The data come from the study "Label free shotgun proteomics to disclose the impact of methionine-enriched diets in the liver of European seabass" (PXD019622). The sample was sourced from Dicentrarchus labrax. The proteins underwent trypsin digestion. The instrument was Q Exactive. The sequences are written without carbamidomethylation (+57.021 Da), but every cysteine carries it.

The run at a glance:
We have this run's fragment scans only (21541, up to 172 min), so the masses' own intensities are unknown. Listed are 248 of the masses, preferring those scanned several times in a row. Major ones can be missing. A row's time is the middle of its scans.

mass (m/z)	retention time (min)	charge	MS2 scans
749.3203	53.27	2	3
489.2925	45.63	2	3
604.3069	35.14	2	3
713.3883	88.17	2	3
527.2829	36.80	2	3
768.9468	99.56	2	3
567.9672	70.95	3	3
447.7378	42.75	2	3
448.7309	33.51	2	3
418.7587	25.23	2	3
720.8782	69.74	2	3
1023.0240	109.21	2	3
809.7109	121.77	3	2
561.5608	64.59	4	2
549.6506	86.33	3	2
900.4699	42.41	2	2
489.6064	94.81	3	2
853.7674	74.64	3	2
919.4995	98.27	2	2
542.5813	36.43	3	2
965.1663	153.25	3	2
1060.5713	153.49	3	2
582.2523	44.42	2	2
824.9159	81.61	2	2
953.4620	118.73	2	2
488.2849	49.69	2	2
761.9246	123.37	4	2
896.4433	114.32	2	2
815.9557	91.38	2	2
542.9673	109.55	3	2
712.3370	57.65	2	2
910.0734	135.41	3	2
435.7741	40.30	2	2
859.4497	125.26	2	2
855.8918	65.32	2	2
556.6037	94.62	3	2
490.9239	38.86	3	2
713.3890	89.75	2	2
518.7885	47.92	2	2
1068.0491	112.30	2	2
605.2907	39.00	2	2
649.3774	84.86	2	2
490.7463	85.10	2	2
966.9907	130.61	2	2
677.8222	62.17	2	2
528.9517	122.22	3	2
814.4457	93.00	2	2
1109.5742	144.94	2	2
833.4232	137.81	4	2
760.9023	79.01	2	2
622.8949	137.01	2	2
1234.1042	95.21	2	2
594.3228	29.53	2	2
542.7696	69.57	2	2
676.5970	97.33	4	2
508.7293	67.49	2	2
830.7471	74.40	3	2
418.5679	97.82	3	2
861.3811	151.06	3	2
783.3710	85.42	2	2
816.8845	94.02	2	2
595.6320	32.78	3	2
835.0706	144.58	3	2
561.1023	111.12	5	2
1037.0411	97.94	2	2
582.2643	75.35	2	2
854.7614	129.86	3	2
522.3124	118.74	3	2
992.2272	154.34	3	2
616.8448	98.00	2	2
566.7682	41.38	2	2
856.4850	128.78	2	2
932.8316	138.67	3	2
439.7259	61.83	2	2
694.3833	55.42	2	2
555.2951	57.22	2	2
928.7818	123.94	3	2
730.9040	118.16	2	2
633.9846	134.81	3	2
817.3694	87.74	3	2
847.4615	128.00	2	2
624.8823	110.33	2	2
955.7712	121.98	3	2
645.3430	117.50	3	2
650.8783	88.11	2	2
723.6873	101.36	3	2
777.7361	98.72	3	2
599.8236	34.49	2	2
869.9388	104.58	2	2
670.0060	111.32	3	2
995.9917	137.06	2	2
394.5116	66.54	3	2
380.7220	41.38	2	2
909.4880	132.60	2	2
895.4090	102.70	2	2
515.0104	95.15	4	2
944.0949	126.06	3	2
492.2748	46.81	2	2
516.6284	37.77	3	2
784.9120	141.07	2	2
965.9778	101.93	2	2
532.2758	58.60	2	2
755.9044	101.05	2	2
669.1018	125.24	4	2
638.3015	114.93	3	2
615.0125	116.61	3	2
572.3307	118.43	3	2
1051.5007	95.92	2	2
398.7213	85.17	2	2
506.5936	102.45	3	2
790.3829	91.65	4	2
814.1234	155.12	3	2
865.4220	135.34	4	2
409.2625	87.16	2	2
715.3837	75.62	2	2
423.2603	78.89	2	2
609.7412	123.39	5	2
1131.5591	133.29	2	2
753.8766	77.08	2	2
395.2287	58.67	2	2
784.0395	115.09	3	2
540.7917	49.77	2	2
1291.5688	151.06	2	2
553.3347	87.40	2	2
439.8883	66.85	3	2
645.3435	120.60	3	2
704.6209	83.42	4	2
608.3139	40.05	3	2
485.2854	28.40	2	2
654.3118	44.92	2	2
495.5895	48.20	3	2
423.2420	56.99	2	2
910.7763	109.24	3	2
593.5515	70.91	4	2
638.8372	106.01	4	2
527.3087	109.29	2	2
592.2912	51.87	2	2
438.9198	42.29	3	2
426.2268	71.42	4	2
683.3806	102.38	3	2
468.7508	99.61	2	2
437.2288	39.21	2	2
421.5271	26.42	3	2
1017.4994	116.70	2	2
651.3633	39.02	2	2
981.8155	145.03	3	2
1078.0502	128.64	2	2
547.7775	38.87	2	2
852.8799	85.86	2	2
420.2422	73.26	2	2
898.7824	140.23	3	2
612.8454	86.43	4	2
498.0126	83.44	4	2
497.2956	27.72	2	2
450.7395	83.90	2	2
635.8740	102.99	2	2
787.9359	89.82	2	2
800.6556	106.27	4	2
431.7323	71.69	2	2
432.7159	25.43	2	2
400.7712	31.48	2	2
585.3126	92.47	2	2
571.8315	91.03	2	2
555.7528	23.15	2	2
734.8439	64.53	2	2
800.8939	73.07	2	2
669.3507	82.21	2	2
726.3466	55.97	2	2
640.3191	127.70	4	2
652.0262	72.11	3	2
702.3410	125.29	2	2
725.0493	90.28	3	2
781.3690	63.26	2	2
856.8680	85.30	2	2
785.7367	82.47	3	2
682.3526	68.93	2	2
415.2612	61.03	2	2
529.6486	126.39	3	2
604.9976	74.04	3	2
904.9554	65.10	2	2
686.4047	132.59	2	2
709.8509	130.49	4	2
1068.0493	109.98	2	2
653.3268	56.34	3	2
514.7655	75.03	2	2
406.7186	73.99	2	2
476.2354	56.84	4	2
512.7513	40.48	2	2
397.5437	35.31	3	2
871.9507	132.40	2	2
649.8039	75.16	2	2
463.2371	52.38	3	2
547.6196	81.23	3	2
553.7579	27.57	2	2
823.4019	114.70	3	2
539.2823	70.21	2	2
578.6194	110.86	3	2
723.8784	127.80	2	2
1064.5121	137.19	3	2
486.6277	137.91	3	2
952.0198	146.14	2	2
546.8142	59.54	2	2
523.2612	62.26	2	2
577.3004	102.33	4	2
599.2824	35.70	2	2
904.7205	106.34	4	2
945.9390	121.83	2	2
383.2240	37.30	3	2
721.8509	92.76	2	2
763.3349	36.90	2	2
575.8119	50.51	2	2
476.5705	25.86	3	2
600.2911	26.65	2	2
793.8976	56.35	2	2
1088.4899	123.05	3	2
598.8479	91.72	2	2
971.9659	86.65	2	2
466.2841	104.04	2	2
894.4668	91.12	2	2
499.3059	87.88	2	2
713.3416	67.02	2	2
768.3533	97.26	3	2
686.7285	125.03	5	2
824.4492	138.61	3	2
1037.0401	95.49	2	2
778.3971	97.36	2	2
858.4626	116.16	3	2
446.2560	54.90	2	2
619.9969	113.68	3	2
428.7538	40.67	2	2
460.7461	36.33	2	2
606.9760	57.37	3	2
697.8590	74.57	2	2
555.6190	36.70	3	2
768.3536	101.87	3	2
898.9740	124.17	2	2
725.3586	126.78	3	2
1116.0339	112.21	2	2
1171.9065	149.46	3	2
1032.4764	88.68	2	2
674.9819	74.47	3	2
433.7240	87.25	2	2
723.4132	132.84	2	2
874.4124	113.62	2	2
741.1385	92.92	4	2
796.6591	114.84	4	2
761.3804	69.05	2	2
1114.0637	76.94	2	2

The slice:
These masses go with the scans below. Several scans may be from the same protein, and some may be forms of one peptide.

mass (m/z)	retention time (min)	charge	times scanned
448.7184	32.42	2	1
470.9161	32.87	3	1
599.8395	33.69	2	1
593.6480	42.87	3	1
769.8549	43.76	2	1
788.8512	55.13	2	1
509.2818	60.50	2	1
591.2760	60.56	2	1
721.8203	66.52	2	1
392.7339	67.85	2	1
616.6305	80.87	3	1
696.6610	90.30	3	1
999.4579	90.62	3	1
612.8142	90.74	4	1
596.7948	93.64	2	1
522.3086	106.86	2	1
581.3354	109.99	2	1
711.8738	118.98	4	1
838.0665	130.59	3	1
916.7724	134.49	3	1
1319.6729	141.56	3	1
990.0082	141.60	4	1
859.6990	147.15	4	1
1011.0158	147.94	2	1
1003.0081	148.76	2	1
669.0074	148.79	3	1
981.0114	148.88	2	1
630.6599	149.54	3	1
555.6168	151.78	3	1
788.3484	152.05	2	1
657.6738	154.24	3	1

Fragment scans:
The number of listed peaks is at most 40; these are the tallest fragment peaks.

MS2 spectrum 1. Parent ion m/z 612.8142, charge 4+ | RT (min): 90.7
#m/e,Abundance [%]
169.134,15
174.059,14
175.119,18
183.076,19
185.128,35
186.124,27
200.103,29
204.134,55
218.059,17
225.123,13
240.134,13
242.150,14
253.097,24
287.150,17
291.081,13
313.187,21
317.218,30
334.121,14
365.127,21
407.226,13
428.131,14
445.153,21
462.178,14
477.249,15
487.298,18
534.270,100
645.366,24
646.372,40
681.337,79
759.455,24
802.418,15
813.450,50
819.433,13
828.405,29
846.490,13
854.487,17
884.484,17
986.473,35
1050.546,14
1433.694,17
Fragment assignments: 204.134 is y2 +GK | 317.218 is y3 +I | 477.249 is y4 +C | 534.270 is y5 +G | 681.337 is y6 +F | 828.405 is y7 +F | 986.473 is y9 +GT | 1433.694 is y13 | 185.128 is b2 +IA | 313.187 is b3 +Q | 186.124 is y2-18 | 200.103 is internal AQ | 218.059 is internal GC | 242.150 is internal IQ | 334.121 is internal WM[+15.9949] | 365.127 is internal FGC | 462.178 is internal QWM[+15.9949]
Peptide call: IAQWM[+15.9949]IQKPHNVGTFFGCIGK
Confidence in the match: 98%
Protein: Adenosine kinase (A0A8C4DC40)

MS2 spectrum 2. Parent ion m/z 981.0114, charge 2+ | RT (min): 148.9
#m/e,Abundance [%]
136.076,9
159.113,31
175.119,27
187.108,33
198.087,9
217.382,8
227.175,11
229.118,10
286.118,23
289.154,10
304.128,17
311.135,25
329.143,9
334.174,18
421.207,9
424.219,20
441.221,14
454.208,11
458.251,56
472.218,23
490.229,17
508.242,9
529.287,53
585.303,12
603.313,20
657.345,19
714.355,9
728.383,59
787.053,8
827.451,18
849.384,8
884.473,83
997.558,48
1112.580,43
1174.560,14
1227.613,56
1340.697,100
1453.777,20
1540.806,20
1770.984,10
Fragment assignments: 175.119 is y1 +R | 458.251 is y3 +PW | 529.287 is y4 +A | 657.345 is y5 +Q | 728.383 is y6 +A | 827.451 is y7 +V | 884.473 is y8 +G | 997.558 is y9 +L | 1112.580 is y10 +D | 1227.613 is y11 +D | 1340.697 is y12 +L | 1453.777 is y13 +I | 1540.806 is y14 +S | 187.108 is b2 +SV | 334.174 is b3 +F | 421.207 is b4 +S | 508.242 is b5 +S | 441.221 is y3-17 | 490.229 is b5-18 | 603.313 is b6-18 | 159.113 is a2 | 227.175 is internal IL | 229.118 is internal LD
Peptide call: SVFSSILDDLGVAQAPWR
Confidence in the match: 99%
Protein: Carbamoyl-phosphate synthase [ammonia], mitochondrial (cps1, A0A8C4GJF9)

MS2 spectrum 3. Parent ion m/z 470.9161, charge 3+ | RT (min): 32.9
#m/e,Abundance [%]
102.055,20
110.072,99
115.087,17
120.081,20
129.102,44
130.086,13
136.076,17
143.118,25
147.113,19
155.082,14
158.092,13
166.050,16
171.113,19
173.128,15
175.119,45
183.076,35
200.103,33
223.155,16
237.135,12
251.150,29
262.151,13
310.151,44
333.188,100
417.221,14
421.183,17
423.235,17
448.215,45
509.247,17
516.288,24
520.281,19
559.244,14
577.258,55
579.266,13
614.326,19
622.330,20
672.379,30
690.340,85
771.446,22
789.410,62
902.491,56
Fragment assignments: 175.119 is y1 +R | 333.188 is y3 +GT | 448.215 is y4 +D | 577.258 is y5 +E | 690.340 is y6 +L | 789.410 is y7 +V | 902.491 is y8 +L | 520.281 is y9(2+) +H | 200.103 is b2 +AQ | 509.247 is b5 +TAH | 622.330 is b6 +L | 158.092 is y1-17 | 559.244 is y5-18 | 183.076 is b2-17 | 223.155 is internal HL-28 | 251.150 is internal HL | 310.151 is internal TAH | 423.235 is internal TAHL | 102.055 is immonium E | 110.072 is immonium H
Peptide call: AQTAHLVLEDGTR
Confidence in the match: 99%
Protein: Carbamoyl-phosphate synthase [ammonia], mitochondrial (cps1, A0A8C4GJF9)

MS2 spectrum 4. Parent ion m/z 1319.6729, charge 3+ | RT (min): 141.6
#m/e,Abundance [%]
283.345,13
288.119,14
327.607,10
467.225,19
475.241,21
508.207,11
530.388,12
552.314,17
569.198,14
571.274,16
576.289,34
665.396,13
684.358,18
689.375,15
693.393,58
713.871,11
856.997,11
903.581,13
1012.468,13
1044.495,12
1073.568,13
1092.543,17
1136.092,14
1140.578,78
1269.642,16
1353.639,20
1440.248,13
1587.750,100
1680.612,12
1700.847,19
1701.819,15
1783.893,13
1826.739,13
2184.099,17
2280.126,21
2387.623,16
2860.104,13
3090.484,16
Fragment assignments: 475.241 is y4 | 576.289 is y5 +T | 689.375 is y6 +I | 1012.468 is y8 +CY | 1353.639 is y11 +NNL | 1587.750 is y13 +PH | 1700.847 is y14 +L | 2280.126 is y20 | 1140.578 is y20(2+) | 571.274 is b6-18 | 684.358 is b7-18 | 288.119 is internal SEA | 467.225 is internal PPSGQ
Peptide call: LSSEATLNTYVQLGSLPPSGQILPHNNLCYITGWGR
Confidence in the match: 60%
Protein: pancreatic elastase (LOC127372260, A0A8C4H7H0), if the peptide is right

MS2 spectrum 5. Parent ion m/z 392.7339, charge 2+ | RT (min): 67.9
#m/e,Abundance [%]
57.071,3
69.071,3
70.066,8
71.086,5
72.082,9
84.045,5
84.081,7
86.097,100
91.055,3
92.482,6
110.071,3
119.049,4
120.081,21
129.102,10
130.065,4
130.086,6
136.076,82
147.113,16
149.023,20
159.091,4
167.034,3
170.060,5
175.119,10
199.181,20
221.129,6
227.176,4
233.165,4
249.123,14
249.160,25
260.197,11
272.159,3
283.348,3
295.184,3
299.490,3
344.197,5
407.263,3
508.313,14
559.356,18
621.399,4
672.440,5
Fragment assignments: -
Peptide call: not identified

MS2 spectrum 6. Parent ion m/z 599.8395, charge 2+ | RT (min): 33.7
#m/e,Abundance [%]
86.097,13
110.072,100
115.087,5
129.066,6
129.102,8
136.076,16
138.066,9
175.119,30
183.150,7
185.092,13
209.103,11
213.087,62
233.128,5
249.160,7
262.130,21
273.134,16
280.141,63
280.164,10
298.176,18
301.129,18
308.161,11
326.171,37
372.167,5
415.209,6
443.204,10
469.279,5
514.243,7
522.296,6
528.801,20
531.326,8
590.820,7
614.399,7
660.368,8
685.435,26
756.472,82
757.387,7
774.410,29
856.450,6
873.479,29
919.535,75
Fragment assignments: 175.119 is y1 +R | 614.399 is y5 | 685.435 is y6 +A | 756.472 is y7 +A | 919.535 is y8 +Y | 528.801 is y9(2+) +H | 280.141 is b3 +AAH | 443.204 is b4 +Y | 514.243 is b5 +A | 262.130 is b3-18 | 115.087 is a2 | 415.209 is a4 | 209.103 is internal AH | 273.134 is internal HY-28 | 301.129 is internal HY | 372.167 is internal AHY | 86.097 is immonium L/I | 110.072 is immonium H | 136.076 is immonium Y
Peptide call: AAHYAANVIIR
Confidence in the match: 99%
Protein: Adenosine kinase (A0A8C4DC40)

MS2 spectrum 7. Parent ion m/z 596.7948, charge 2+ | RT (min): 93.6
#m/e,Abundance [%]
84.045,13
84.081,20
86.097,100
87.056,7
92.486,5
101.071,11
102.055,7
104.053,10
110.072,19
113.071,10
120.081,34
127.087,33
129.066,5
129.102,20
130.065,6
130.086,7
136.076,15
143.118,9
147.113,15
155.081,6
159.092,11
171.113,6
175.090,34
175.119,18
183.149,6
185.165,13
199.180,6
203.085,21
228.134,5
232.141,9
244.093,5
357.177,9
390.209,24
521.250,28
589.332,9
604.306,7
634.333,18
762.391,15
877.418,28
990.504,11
Fragment assignments: 175.119 is y1 +R | 232.141 is y2 +G | 390.209 is y4 +GT | 521.250 is y5 +M | 634.333 is y6 +L | 762.391 is y7 +Q | 877.418 is y8 +D | 990.504 is y9 +L | 203.085 is b2 +AM | 175.090 is a2 | 244.093 is internal DQ | 357.177 is internal LDQ | 84.045 is immonium Q-17 | 86.097 is immonium L/I | 101.071 is immonium Q | 104.053 is immonium M
Peptide call: AMLDQLMGTGR
Confidence in the match: 99%
Protein: Zgc:158803 (zgc:158803, A0A8C4ERW5)

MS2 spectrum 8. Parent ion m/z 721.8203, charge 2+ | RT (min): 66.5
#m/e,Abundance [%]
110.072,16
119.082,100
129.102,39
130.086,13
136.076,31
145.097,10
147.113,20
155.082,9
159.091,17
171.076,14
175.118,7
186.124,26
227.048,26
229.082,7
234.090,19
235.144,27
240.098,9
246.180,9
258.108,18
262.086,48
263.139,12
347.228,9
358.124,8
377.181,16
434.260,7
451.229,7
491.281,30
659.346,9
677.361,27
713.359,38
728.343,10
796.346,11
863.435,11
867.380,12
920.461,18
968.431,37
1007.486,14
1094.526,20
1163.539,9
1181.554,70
Fragment assignments: 147.113 is y1 +K | 246.180 is y2 +V | 347.228 is y3 +T | 434.260 is y4 +S | 491.281 is y5 +G | 677.361 is y6 +W | 863.435 is y7 +W | 920.461 is y8 +G | 1007.486 is y9 +S | 1094.526 is y10 +S | 1181.554 is y11 +S | 262.086 is b2 +TC | 129.102 is y1-18 | 130.086 is y1-17 | 659.346 is y6-18 | 1163.539 is y11-18 | 234.090 is a2 | 159.091 is immonium W
Peptide call: TCSSSGWWGSTVK
Confidence in the match: 99%
Protein: pancreatic elastase (LOC127372260, A0A8C4H7H0)

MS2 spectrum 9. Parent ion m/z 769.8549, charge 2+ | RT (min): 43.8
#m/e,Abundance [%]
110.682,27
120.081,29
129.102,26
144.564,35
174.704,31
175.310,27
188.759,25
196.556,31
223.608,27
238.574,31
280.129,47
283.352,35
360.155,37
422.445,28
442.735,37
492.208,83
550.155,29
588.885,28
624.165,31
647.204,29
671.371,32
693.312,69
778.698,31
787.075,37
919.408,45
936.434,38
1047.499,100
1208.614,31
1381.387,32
Fragment assignments: 280.129 is y2 +FN | 492.208 is y4 +PD | 693.312 is b6 | 919.408 is b8 +PE | 1047.499 is b9 +K | 360.155 is internal PDF | 120.081 is immonium F
Peptide call: RAGCTFPEKPDFN
Confidence in the match: 90%
Protein: Adenosine kinase (A0A8C4DC40)

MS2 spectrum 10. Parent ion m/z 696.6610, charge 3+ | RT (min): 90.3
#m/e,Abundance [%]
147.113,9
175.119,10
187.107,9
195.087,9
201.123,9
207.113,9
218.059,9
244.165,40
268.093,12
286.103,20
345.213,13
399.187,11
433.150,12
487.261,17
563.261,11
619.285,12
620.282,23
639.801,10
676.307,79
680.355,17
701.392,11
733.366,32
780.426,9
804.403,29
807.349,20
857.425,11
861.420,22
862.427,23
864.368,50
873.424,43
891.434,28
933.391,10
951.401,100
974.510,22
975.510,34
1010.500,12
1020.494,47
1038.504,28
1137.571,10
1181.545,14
Fragment assignments: 147.113 is y1 +K | 244.165 is y2 +P | 345.213 is y3 +T | 619.285 is y5 +CN | 676.307 is y6 +G | 807.349 is y7 +M | 864.368 is y8 +G | 951.401 is y9 +S | 563.261 is b4 | 620.282 is b5 +G | 733.366 is b6 +I | 804.403 is b7 +A | 891.434 is b8 +S | 1038.504 is b9 +F | 1137.571 is b10 +V | 933.391 is y9-18 | 873.424 is b8-18 | 1020.494 is b9-18 | 187.107 is internal VS | 195.087 is internal HG | 218.059 is internal GC | 433.150 is internal GCNT
Peptide call: YYVHGIASFVSGMGCNTPK
Confidence in the match: 99%
Protein: pancreatic elastase (LOC127372260, A0A8C4H7H0)

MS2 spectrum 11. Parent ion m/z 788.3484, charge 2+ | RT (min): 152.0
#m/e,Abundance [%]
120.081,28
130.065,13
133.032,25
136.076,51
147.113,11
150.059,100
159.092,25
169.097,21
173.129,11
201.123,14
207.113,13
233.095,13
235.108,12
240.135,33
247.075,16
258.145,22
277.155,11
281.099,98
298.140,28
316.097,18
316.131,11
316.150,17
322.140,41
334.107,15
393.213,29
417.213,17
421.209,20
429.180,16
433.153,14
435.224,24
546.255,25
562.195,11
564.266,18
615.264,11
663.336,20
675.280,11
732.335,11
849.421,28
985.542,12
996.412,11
Fragment assignments: 150.059 is y1 +M | 281.099 is y2 +M | 258.145 is b3 +VSA | 421.209 is b4 +Y | 663.336 is b6 +IE | 849.421 is b7 +W | 169.097 is b2-18 | 240.135 is b3-18 | 393.213 is a4 | 173.129 is internal SI-28 | 201.123 is internal SI | 207.113 is internal AY-28 | 235.108 is internal AY | 247.075 is internal MD | 277.155 is internal YI | 298.140 is internal DSI-18 | 316.097 is internal MDS-18 | 316.131 is internal EW | 316.150 is internal DSI | 322.140 is internal SAY | 334.107 is internal MDS | 433.153 is internal WMD | 435.224 is internal SAYI | 562.195 is internal EWMD | 136.076 is immonium Y | 159.092 is immonium W
Peptide call: VSAYIEWMDSIMM
Confidence in the match: 99%
Protein: pancreatic elastase (LOC127372260, A0A8C4H7H0)

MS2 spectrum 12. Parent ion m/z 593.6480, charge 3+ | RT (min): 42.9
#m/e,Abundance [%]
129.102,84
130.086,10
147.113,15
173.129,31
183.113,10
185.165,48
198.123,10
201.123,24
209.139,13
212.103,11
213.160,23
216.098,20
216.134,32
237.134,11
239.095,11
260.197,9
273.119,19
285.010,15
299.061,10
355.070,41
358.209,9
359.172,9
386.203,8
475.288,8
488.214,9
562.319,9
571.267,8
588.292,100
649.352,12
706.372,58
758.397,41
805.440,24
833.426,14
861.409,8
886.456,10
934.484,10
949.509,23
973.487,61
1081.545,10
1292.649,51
Fragment assignments: 147.113 is y1 +K | 260.197 is y2 +I | 475.288 is y4 +SQ | 562.319 is y5 +S | 649.352 is y6 +S | 706.372 is y7 +G | 805.440 is y8 +V | 934.484 is y9 +E | 1081.545 is y10 +F | 1292.649 is y12 +PN | 833.426 is y16(2+) | 201.123 is b2 +IS | 129.102 is y1-18 | 130.086 is y1-17 | 183.113 is b2-18 | 173.129 is a2 | 359.172 is internal PNF | 488.214 is internal PNFE
Peptide call: ISASKPNFEVGSSSQIK
Confidence in the match: 99%
Protein: Anamorsin (CIAPIN1, A0A8C4EU86)
Further peaks fit a co-eluting peptide: IVSQGIPMNAR/2 at m/z 593.32, with 213.160 is b2 | 588.292 is y5 | 758.397 is y7 | 886.456 is y8 | 973.487 is y9

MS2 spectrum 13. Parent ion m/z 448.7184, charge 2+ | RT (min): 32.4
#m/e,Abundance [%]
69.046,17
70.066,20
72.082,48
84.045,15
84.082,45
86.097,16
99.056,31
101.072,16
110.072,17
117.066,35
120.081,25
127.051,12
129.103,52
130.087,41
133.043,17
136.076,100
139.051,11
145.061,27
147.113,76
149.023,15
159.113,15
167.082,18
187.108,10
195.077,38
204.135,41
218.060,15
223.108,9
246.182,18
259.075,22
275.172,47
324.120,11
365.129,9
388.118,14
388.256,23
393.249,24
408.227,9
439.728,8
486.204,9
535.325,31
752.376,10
Fragment assignments: 147.113 is y1 +K | 204.135 is y2 +G | 275.172 is y3 +A | 388.256 is y4 +L | 535.325 is y5 +F | 752.376 is y7 +GC | 145.061 is b2 +GS | 129.103 is y1-18 | 130.087 is y1-17 | 187.108 is y2-17 | 127.051 is b2-18 | 117.066 is a2 | 365.129 is internal GCF | 84.082 is immonium K-17 | 86.097 is immonium L/I | 120.081 is immonium F | 133.043 is immonium C(cam)
Peptide call: GSGCFLAGK
Confidence in the match: 99%
Protein: Glutathione S-transferase rho (A0A8P4G7K0)

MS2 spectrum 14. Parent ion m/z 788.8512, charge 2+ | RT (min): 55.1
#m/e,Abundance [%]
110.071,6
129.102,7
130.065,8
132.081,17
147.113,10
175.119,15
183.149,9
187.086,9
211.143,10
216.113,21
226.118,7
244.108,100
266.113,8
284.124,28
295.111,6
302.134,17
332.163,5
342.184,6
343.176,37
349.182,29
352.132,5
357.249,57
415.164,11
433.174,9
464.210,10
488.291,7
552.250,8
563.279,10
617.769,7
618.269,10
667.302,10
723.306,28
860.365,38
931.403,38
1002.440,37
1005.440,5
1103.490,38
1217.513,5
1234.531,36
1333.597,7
Fragment assignments: 175.119 is y1 +R | 349.182 is y3 +SS | 464.210 is y4 +D | 563.279 is y5 +V | 723.306 is y6 +C | 860.365 is y7 +H | 931.403 is y8 +A | 1002.440 is y9 +A | 1103.490 is y10 +T | 552.250 is y10(2+) | 1234.531 is y11 +M | 617.769 is y11(2+) | 1333.597 is y12 +V | 667.302 is y12(2+) | 244.108 is b2 +GW | 343.176 is b3 +V | 1217.513 is y11-17 | 216.113 is a2 | 284.124 is internal VDS-18 | 302.134 is internal VDS | 332.163 is internal VMT | 110.071 is immonium H | 618.269 is y11(2+) iso1
Peptide call: GWVMTAAHCVDSSR
Confidence in the match: 99%
Protein: pancreatic elastase (LOC127372260, A0A8C4H7H0)

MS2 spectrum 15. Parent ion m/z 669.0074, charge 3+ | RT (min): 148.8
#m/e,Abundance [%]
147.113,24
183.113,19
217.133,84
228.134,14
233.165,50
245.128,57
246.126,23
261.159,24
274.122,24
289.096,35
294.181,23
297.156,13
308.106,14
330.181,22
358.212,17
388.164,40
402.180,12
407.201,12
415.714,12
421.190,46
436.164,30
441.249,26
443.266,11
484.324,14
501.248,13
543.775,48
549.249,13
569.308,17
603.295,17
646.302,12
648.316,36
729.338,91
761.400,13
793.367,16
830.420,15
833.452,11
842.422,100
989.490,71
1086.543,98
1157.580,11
Fragment assignments: 147.113 is y1 +K | 294.181 is y2 +F | 441.249 is y3 +F | 569.308 is y4 +Q | 729.338 is y5 +C | 842.422 is y6 +I | 989.490 is y7 +F | 1086.543 is y8 +P | 543.775 is y8(2+) | 1157.580 is y9 +A | 261.159 is b2 +LF | 421.190 is b3 +C | 648.316 is b5 +LN | 761.400 is b6 +L | 830.420 is b7-18 | 233.165 is a2 | 217.133 is internal PF-28 | 228.134 is internal LN | 245.128 is internal PF | 246.126 is internal CL-28 | 274.122 is internal CL | 289.096 is internal CQ | 308.106 is internal FC | 358.212 is internal PFI | 388.164 is internal CLN | 402.180 is internal ICQ | 436.164 is internal CQF | 501.248 is internal CLNL | 549.249 is internal FICQ | 646.302 is internal PFICQ | 793.367 is internal PFICQF
Peptide call: LFCLNLSAPFICQFFK
Confidence in the match: 99%
Protein: Adenosine kinase (A0A8C4DC40)

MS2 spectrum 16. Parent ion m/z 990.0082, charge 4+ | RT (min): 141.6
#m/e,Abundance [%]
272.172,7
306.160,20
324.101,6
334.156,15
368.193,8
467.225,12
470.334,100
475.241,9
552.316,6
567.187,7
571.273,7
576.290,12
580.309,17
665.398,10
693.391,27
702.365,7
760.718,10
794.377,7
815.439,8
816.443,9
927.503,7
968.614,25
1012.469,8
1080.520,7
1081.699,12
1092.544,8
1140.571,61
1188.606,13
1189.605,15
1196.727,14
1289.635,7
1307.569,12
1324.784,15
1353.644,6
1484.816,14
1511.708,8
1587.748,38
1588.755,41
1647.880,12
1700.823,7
Fragment assignments: 475.241 is y4 | 576.290 is y5 +T | 1012.469 is y8 +CYI | 1353.644 is y11 +NNL | 1587.748 is y13 +PH | 794.377 is y13(2+) | 1700.823 is y14 +L | 1140.571 is y20(2+) | 760.718 is y20(3+) | 702.365 is b7 | 1080.520 is b10 +NTY | 1188.606 is y21-17(2+) | 571.273 is b6-18 | 1289.635 is b12-18 | 467.225 is internal PPSGQ | 580.309 is internal PPSGQI | 1588.755 is y13 iso1
Peptide call: LSSEATLNTYVQLGSLPPSGQILPHNNLCYITGWGR
Confidence in the match: 90%
Protein: pancreatic elastase (LOC127372260, A0A8C4H7H0)

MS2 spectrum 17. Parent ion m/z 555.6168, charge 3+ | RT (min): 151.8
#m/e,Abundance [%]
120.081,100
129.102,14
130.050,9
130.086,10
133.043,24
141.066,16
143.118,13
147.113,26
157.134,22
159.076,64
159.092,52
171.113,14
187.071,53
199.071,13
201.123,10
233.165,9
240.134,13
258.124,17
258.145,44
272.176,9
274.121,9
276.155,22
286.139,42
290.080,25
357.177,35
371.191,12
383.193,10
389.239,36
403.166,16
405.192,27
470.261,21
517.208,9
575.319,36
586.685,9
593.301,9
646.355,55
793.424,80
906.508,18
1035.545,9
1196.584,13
Fragment assignments: 147.113 is y1 +K | 276.155 is y2 +E | 389.239 is y3 +L | 575.319 is y4 +W | 646.355 is y5 +A | 793.424 is y6 +F | 906.508 is y7 +L | 1035.545 is y8 +E | 187.071 is b2 +DA | 286.139 is b3 +V | 357.177 is b4 +A | 470.261 is b5 +L | 129.102 is y1-18 | 130.086 is y1-17 | 159.076 is a2 | 258.145 is a3 | 143.118 is internal AV-28 | 171.113 is internal AV | 258.124 is internal AW | 274.121 is internal LC | 290.080 is internal CE | 403.166 is internal LCE | 405.192 is internal FAW | 120.081 is immonium F | 133.043 is immonium C(cam) | 159.092 is immonium W
Peptide call: DAVALCELFAWLEK
Confidence in the match: 99%
Protein: Xaa-Pro aminopeptidase 1 (xpnpep1, A0A8C4GF36)

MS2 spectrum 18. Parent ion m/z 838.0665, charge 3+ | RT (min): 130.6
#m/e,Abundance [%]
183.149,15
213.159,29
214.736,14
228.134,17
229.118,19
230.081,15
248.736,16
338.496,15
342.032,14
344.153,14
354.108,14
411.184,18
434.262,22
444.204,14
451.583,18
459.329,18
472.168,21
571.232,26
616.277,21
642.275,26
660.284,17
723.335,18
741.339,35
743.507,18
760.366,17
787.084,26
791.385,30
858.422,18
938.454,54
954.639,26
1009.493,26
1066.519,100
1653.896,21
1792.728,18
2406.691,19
Fragment assignments: 434.262 is y4 | 791.385 is y7 +DNQ | 938.454 is y8 +F | 1009.493 is y9 +A | 1066.519 is y10 +G | 660.284 is b7 | 858.422 is b9 +VV | 472.168 is b5-18 | 571.232 is b6-18 | 642.275 is b7-18 | 741.339 is b8-18 | 213.159 is internal VL | 229.118 is internal EV
Peptide call: SDGTEVAVVLMDTQGAFDNQSTVK
Confidence in the match: 90%
Protein: Atlastin 3 (atl3, A0A8C4HSX9)

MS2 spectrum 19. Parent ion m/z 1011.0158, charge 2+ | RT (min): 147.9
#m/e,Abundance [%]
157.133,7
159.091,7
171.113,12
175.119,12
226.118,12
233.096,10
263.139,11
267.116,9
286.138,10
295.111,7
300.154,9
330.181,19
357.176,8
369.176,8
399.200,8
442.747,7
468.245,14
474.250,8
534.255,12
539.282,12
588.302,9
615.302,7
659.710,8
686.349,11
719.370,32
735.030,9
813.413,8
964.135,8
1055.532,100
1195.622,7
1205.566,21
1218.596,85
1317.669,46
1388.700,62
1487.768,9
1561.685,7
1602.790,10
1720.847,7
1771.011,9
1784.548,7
Fragment assignments: 175.119 is y1 +R | 1055.532 is y8 | 1218.596 is y9 +Y | 1317.669 is y10 +V | 1388.700 is y11 +A | 1487.768 is y12 +V | 1602.790 is y13 +D | 534.255 is b5 | 330.181 is b3-18 | 686.349 is b7-18 | 171.113 is internal VA | 263.139 is internal VY | 286.138 is internal ADV | 300.154 is internal LAD | 357.176 is internal ADVA
Peptide call: FSLADVAVYPSICYLFR
Confidence in the match: 90%
Protein: Glutathione S-transferase rho (A0A8P4G7K0)

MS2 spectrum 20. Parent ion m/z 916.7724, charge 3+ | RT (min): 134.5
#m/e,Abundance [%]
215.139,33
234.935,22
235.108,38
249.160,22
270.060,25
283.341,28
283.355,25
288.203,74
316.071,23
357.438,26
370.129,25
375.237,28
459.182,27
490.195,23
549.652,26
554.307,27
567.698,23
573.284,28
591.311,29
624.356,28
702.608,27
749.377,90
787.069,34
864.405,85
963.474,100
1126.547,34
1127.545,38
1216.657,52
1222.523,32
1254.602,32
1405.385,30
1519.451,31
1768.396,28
Fragment assignments: 375.237 is y3 +VTR | 591.311 is y5 +TD | 749.377 is y7 +GT | 864.405 is y8 +D | 963.474 is y9 +V | 1126.547 is y10 +Y | 1254.602 is y11 +Q | 215.139 is b2 +TL | 1127.545 is y10 iso1
Peptide call: TLSMNEVYLIDSGAQYVDGTTDVTR
Confidence in the match: 90%
Protein: Xaa-Pro aminopeptidase 1 (xpnpep1, A0A8C4GF36)

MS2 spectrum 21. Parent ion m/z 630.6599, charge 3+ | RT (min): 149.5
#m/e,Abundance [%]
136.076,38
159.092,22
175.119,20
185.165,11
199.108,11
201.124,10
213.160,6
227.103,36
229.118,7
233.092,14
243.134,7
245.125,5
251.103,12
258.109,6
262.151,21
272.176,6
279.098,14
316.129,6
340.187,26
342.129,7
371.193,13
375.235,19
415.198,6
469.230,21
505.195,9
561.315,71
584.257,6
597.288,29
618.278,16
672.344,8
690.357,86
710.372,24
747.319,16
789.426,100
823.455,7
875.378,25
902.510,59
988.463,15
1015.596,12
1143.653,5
Fragment assignments: 175.119 is y1 +R | 262.151 is y2 +S | 375.235 is y3 +I | 561.315 is y4 +W | 690.357 is y5 +E | 789.426 is y6 +V | 902.510 is y7 +L | 1015.596 is y8 +I | 1143.653 is y9 +Q | 279.098 is b2 +YD | 505.195 is b4 +PE | 618.278 is b5 +L | 747.319 is b6 +E | 875.378 is b7 +Q | 988.463 is b8 +I | 245.125 is y2-17 | 672.344 is y5-18 | 251.103 is a2 | 185.165 is internal LV-28 | 199.108 is internal PE-28 | 201.124 is internal IS | 213.160 is internal LV | 227.103 is internal PE | 229.118 is internal VE | 243.134 is internal EL | 258.109 is internal EQ | 316.129 is internal EW | 340.187 is internal PEL | 342.129 is internal DPE | 371.193 is internal LEQ | 415.198 is internal VEW | 469.230 is internal PELE | 597.288 is internal PELEQ | 710.372 is internal PELEQI | 136.076 is immonium Y | 159.092 is immonium W
Peptide call: YDPELEQILVEWISR
Confidence in the match: 99%
Protein: Transgelin (tagln, A0A8P4GMC9)

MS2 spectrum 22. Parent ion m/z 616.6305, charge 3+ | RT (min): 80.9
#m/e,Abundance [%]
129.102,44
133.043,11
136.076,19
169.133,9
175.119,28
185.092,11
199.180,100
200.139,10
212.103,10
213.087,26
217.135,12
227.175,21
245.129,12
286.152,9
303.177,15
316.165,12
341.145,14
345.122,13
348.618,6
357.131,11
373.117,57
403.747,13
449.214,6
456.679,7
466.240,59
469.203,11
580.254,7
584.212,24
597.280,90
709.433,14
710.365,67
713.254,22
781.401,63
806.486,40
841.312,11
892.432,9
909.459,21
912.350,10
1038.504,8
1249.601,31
Fragment assignments: 175.119 is y1 +R | 303.177 is y2 +Q | 466.240 is y3 +Y | 597.280 is y4 +M | 710.365 is y5 +L | 781.401 is y6 +A | 909.459 is y7 +Q | 1038.504 is y8 +E | 1249.601 is y10 +PN | 227.175 is b2 +LI | 286.152 is y2-17 | 449.214 is y3-17 | 580.254 is y4-17 | 892.432 is y7-17 | 199.180 is a2 | 185.092 is internal PD-28 | 212.103 is internal PN | 213.087 is internal PD | 217.135 is internal LM-28 | 245.129 is internal LM | 341.145 is internal PNE | 373.117 is internal PDC | 469.203 is internal PNEQ | 584.212 is internal PDCPN | 713.254 is internal PDCPNE | 133.043 is immonium C(cam) | 136.076 is immonium Y
Peptide call: LIPDCPNEQALMYQR
Confidence in the match: 99%
Protein: Glutathione S-transferase rho (A0A8P4G7K0)

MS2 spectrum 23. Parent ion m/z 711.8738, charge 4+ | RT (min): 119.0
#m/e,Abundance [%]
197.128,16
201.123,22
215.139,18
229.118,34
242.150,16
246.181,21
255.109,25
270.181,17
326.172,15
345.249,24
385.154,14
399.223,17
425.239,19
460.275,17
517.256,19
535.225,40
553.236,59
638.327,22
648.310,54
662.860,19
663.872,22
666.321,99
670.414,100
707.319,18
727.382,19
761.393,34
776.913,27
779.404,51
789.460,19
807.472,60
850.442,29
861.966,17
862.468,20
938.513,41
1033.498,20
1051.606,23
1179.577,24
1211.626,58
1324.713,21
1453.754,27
Fragment assignments: 246.181 is y2 +VK | 345.249 is y3 +V | 460.275 is y4 +D | 670.414 is y6 +PL | 807.472 is y7 +H | 938.513 is y8 +M | 1051.606 is y9 +L | 1211.626 is y10 +C | 1324.713 is y11 +I | 662.860 is y11(2+) | 1453.754 is y12 +E | 727.382 is y12(2+) | 776.913 is y13(2+) +V | 861.966 is y15(2+) +GL | 553.236 is b5 | 666.321 is b6 +I | 779.404 is b7 +I | 850.442 is b8 +A | 1179.577 is b13 | 789.460 is y7-18 | 535.225 is b5-18 | 648.310 is b6-18 | 761.393 is b7-18 | 1033.498 is b11-18 | 517.256 is b11-18(2+) | 638.327 is a6 | 201.123 is internal VE-28 | 229.118 is internal VE | 242.150 is internal QI | 270.181 is internal GLV | 326.172 is internal PLD | 399.223 is internal GLVE | 425.239 is internal PLDV | 862.468 is y15(2+) iso1
Peptide call: EASHQIIAGGSAGLVEICLMHPLDVVK
Confidence in the match: 99%
Protein: Mitochondrial 2-oxodicarboxylate carrier (slc25a21, A0A8P4FWY8)

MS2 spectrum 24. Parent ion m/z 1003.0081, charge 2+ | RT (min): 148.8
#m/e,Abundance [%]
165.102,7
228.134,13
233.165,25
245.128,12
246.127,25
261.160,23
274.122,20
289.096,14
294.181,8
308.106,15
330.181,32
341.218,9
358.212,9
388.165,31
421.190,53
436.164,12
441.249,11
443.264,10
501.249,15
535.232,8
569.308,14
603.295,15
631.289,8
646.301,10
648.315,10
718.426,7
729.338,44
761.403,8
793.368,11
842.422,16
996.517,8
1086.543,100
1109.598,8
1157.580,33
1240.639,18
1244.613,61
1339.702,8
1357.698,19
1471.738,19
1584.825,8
Same neutral mass as scan 15, in a different charge state and at about the same time. Recurring here: scan 15's b6, y2, y3, y4, y5, y6, y8 and y9.
Fragment assignments: 294.181 is y2 +FK | 441.249 is y3 +F | 569.308 is y4 +Q | 729.338 is y5 +C | 842.422 is y6 +I | 1086.543 is y8 +PF | 1157.580 is y9 +A | 1244.613 is y10 +S | 1357.698 is y11 +L | 1471.738 is y12 +N | 1584.825 is y13 +L | 261.160 is b2 +LF | 421.190 is b3 +C | 648.315 is b5 +LN | 761.403 is b6 +L | 631.289 is b5-17 | 233.165 is a2 | 228.134 is internal LN | 245.128 is internal PF | 246.127 is internal CL-28 | 274.122 is internal CL | 289.096 is internal CQ | 308.106 is internal FC | 341.218 is internal LNL | 358.212 is internal PFI | 388.165 is internal CLN | 436.164 is internal CQF | 501.249 is internal CLNL | 535.232 is internal FCLN | 646.301 is internal PFICQ | 793.368 is internal PFICQF
Peptide call: LFCLNLSAPFICQFFK
Confidence in the match: 99%
Protein: Adenosine kinase (A0A8C4DC40)
Further peaks fit a co-eluting peptide: LVNGPWVMLYDSFPLVR/2 at m/z 1003.53, with 718.426 is y6 | 996.517 is y8 | 1109.598 is y9 | 1240.639 is y10 | 1339.702 is y11

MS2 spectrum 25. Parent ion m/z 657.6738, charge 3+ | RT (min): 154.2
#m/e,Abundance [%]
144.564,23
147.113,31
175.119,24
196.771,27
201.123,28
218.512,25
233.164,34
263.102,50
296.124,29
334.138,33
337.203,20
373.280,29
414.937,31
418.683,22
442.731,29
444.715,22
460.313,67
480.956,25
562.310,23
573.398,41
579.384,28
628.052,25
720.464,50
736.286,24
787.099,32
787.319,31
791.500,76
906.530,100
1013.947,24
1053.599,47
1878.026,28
Fragment assignments: 147.113 is y1 +K | 373.280 is y3 +LI | 460.313 is y4 +S | 573.398 is y5 +I | 720.464 is y6 +F | 791.500 is y7 +A | 906.530 is y8 +D | 1053.599 is y9 +F | 787.319 is b8-18 | 201.123 is internal IS | 263.102 is internal FD | 334.138 is internal FDA
Peptide call: GGPTDTEFLFDAFISLIK
Confidence in the match: 90%
Protein: Carbamoyl-phosphate synthase [ammonia], mitochondrial (cps1, A0A8C4GJF9)

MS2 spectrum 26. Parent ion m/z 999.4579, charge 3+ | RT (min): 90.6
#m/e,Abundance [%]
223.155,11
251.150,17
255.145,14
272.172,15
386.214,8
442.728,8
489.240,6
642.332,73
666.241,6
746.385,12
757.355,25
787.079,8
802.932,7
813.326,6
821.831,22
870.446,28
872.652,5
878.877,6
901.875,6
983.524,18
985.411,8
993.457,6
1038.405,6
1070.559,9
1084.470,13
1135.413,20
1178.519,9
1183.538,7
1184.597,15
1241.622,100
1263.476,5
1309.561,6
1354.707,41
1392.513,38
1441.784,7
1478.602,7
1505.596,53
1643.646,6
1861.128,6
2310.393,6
Fragment assignments: -
Peptide call: unknown

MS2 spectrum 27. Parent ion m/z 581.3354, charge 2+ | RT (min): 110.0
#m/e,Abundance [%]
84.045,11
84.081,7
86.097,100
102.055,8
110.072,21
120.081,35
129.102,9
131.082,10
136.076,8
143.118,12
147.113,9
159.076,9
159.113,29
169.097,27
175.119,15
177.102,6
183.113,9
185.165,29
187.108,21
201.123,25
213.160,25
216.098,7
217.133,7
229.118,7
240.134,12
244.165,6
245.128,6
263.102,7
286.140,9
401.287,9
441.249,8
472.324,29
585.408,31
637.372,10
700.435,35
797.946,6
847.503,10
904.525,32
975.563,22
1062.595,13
Fragment assignments: 175.119 is y1 +R | 401.287 is y3 +LL | 472.324 is y4 +A | 585.408 is y5 +I | 700.435 is y6 +D | 847.503 is y7 +F | 904.525 is y8 +G | 975.563 is y9 +A | 1062.595 is y10 +S | 187.108 is b2 +VS | 169.097 is b2-18 | 240.134 is b3-18 | 159.113 is a2 | 131.082 is internal SA-28 | 159.076 is internal SA | 201.123 is internal DI-28 | 216.098 is internal SAG | 229.118 is internal DI | 263.102 is internal FD | 86.097 is immonium L/I | 120.081 is immonium F
Peptide call: VSAGFDIALLR
Confidence in the match: 99%
Protein: pancreatic elastase (LOC127372260, A0A8C4H7H0)

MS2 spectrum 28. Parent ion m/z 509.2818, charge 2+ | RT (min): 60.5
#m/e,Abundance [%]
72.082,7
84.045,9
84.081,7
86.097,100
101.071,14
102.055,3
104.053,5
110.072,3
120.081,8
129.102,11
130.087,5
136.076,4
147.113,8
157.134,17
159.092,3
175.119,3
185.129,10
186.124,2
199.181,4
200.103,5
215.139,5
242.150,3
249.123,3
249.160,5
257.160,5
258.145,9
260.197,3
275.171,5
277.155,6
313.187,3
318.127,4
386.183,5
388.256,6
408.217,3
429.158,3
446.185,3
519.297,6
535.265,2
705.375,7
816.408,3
Fragment assignments: 147.113 is y1 +K | 275.171 is y2 +Q | 388.256 is y3 +I | 519.297 is y4 +M | 705.375 is y5 +W | 185.129 is b2 +IA | 313.187 is b3 +Q | 129.102 is y1-18 | 130.087 is y1-17 | 257.160 is y2-18 | 258.145 is y2-17 | 816.408 is y6-17 | 157.134 is a2 | 200.103 is internal AQ | 242.150 is internal IQ | 318.127 is internal WM | 386.183 is internal AQW | 446.185 is internal QWM | 84.045 is immonium Q-17 | 84.081 is immonium K-17 | 86.097 is immonium L/I | 101.071 is immonium Q | 104.053 is immonium M | 159.092 is immonium W
Peptide call: IAQWMIQK
Confidence in the match: 99%
Protein: Adenosine kinase (A0A8C4DC40)

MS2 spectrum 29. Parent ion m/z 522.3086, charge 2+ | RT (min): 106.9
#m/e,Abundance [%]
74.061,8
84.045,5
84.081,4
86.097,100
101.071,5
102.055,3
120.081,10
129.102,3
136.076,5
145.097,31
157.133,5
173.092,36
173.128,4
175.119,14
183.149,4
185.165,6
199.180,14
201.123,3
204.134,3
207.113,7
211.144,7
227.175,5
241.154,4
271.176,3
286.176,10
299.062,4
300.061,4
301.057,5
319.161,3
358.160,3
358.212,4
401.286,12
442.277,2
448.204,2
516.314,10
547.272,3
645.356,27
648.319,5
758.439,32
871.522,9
Fragment assignments: 175.119 is y1 +R | 401.286 is y3 +IL | 516.314 is y4 +D | 645.356 is y5 +E | 758.439 is y6 +L | 871.522 is y7 +I | 173.092 is b2 +TA | 286.176 is b3 +I | 271.176 is y2-17 | 74.061 is a1 | 145.097 is a2 | 199.180 is internal IL-28 | 227.175 is internal IL | 358.160 is internal LED | 84.045 is immonium E-18 | 86.097 is immonium L/I | 102.055 is immonium E
Peptide call: TAILEDILR
Confidence in the match: 99%
Protein: Arachidonate--CoA ligase (acsl1a, A0A8C4E426)

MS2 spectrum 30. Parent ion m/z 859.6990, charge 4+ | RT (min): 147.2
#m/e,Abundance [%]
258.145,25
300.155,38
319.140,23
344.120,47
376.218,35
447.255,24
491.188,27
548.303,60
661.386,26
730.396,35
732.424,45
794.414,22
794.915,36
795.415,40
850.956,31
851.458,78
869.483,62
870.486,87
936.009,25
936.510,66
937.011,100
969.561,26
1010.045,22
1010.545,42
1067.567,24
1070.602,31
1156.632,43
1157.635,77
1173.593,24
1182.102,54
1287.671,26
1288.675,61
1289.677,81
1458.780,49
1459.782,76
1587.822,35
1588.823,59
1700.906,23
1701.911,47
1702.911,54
Fragment assignments: 1289.677 is b12 | 1587.822 is b30(2+)
Peptide call: KTPAELSTNSLFGMGNPLLDISAVVDKDFLDK
Confidence in the match: 60%
Protein: a variant or close relative of Adenosine kinase (A0A8C4DC40), if the peptide is right
Further peaks fit a co-eluting peptide: VINDNFGIIEGLMSTVHAITATQK/3 at m/z 858.12, with 376.218 is y3 | 447.255 is y4 | 548.303 is y5 | 661.386 is y6 | 732.424 is y7 | 869.483 is y8 | 1156.632 is y11 | 1287.671 is y12

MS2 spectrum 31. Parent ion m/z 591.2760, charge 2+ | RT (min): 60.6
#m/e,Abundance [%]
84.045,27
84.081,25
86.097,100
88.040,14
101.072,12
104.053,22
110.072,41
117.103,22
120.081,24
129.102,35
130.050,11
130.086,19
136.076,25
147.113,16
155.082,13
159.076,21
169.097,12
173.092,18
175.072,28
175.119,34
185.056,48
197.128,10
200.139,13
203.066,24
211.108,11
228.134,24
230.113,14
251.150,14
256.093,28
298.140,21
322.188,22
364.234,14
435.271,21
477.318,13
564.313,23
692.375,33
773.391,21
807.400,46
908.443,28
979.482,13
Fragment assignments: 175.119 is y1 +R | 322.188 is y2 +F | 435.271 is y3 +L | 564.313 is y4 +E | 692.375 is y5 +Q | 807.400 is y6 +D | 908.443 is y7 +T | 979.482 is y8 +A | 203.066 is b2 +DS | 185.056 is b2-18 | 256.093 is b3-18 | 88.040 is a1 | 175.072 is a2 | 155.082 is internal AT-18 | 159.076 is internal SA | 173.092 is internal AT | 84.045 is immonium E-18 | 86.097 is immonium L/I | 101.072 is immonium Q | 120.081 is immonium F
Peptide call: DSATDQELFR
Confidence in the match: 99%
Protein: Geranylgeranyl transferase type-2 subunit alpha (rabggta, A0A8C4EZY7)

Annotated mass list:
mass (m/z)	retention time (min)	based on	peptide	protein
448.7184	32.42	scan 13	GSGCFLAGK	Glutathione S-transferase rho (A0A8P4G7K0)
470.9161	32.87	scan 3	AQTAHLVLEDGTR	cps1
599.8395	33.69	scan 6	AAHYAANVIIR	Adenosine kinase (A0A8C4DC40)
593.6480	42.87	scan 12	ISASKPNFEVGSSSQIK	CIAPIN1
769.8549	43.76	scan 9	RAGCTFPEKPDFN	Adenosine kinase (A0A8C4DC40)
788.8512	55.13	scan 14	GWVMTAAHCVDSSR	pancreatic elastase (A0A8C4H7H0)
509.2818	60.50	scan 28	IAQWMIQK	Adenosine kinase (A0A8C4DC40)
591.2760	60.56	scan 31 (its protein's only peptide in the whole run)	DSATDQELFR	rabggta (rests on one peptide)
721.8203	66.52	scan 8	TCSSSGWWGSTVK	pancreatic elastase (A0A8C4H7H0)
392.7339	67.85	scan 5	unlabelled	-
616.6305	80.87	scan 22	LIPDCPNEQALMYQR	Glutathione S-transferase rho (A0A8P4G7K0)
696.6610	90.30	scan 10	YYVHGIASFVSGMGCNTPK	pancreatic elastase (A0A8C4H7H0)
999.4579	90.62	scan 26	unlabelled	-
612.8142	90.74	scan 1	IAQWM[+15.9949]IQKPHNVGTFFGCIGK	Adenosine kinase (A0A8C4DC40)
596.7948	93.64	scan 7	AMLDQLMGTGR	Zgc:158803 (A0A8C4ERW5)
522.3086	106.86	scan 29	TAILEDILR	acsl1a
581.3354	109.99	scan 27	VSAGFDIALLR	pancreatic elastase (A0A8C4H7H0)
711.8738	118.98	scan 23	EASHQIIAGGSAGLVEICLMHPLDVVK	slc25a21
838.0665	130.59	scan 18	SDGTEVAVVLMDTQGAFDNQSTVK	atl3
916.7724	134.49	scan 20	TLSMNEVYLIDSGAQYVDGTTDVTR	xpnpep1
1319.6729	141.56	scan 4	LSSEATLNTYVQLGSLPPSGQILPHNNLCYITGWGR (uncertain)	pancreatic elastase (A0A8C4H7H0), if the peptide is right
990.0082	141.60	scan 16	LSSEATLNTYVQLGSLPPSGQILPHNNLCYITGWGR	pancreatic elastase (A0A8C4H7H0)
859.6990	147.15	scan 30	KTPAELSTNSLFGMGNPLLDISAVVDKDFLDK (uncertain)	a variant or close relative of Adenosine kinase (A0A8C4DC40), if the peptide is right
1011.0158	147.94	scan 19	FSLADVAVYPSICYLFR	Glutathione S-transferase rho (A0A8P4G7K0)
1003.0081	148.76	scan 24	LFCLNLSAPFICQFFK	Adenosine kinase (A0A8C4DC40)
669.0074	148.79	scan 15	LFCLNLSAPFICQFFK	Adenosine kinase (A0A8C4DC40)
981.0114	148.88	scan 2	SVFSSILDDLGVAQAPWR	cps1
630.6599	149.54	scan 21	YDPELEQILVEWISR	tagln
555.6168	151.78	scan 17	DAVALCELFAWLEK	xpnpep1
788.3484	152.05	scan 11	VSAYIEWMDSIMM	pancreatic elastase (A0A8C4H7H0)
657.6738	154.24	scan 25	GGPTDTEFLFDAFISLIK	cps1

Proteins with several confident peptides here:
- Scans 1, 6, 9, 15, 24 and 28: 5 peptides of Adenosine kinase (A0A8C4DC40). These scans cover residues 109-129, 229-244 and 359-382 of its 382 residues. Scan 30 may belong here too.
- Scans 2, 3 and 25: 3 peptides of Carbamoyl-phosphate synthase [ammonia], mitochondrial (cps1, A0A8C4GJF9). These scans cover residues 67-79, 407-424 and 1115-1132 of its 1526 residues.
- Scans 8, 10, 11, 14, 16 and 27: 6 peptides of pancreatic elastase (LOC127372260, A0A8C4H7H0). These scans cover residues 69-82, 119-165, 188-200, 230-248 and 256-268 of its 268 residues. Scan 4 may belong here too.
- Scans 13, 19 and 22: 3 peptides of Glutathione S-transferase rho (A0A8P4G7K0). These scans cover residues 66-80, 132-140 and 142-158 of its 203 residues.
- Scans 17 and 20: 2 peptides of Xaa-Pro aminopeptidase 1 (xpnpep1, A0A8C4GF36). These scans cover residues 373-386 and 441-465 of its 656 residues.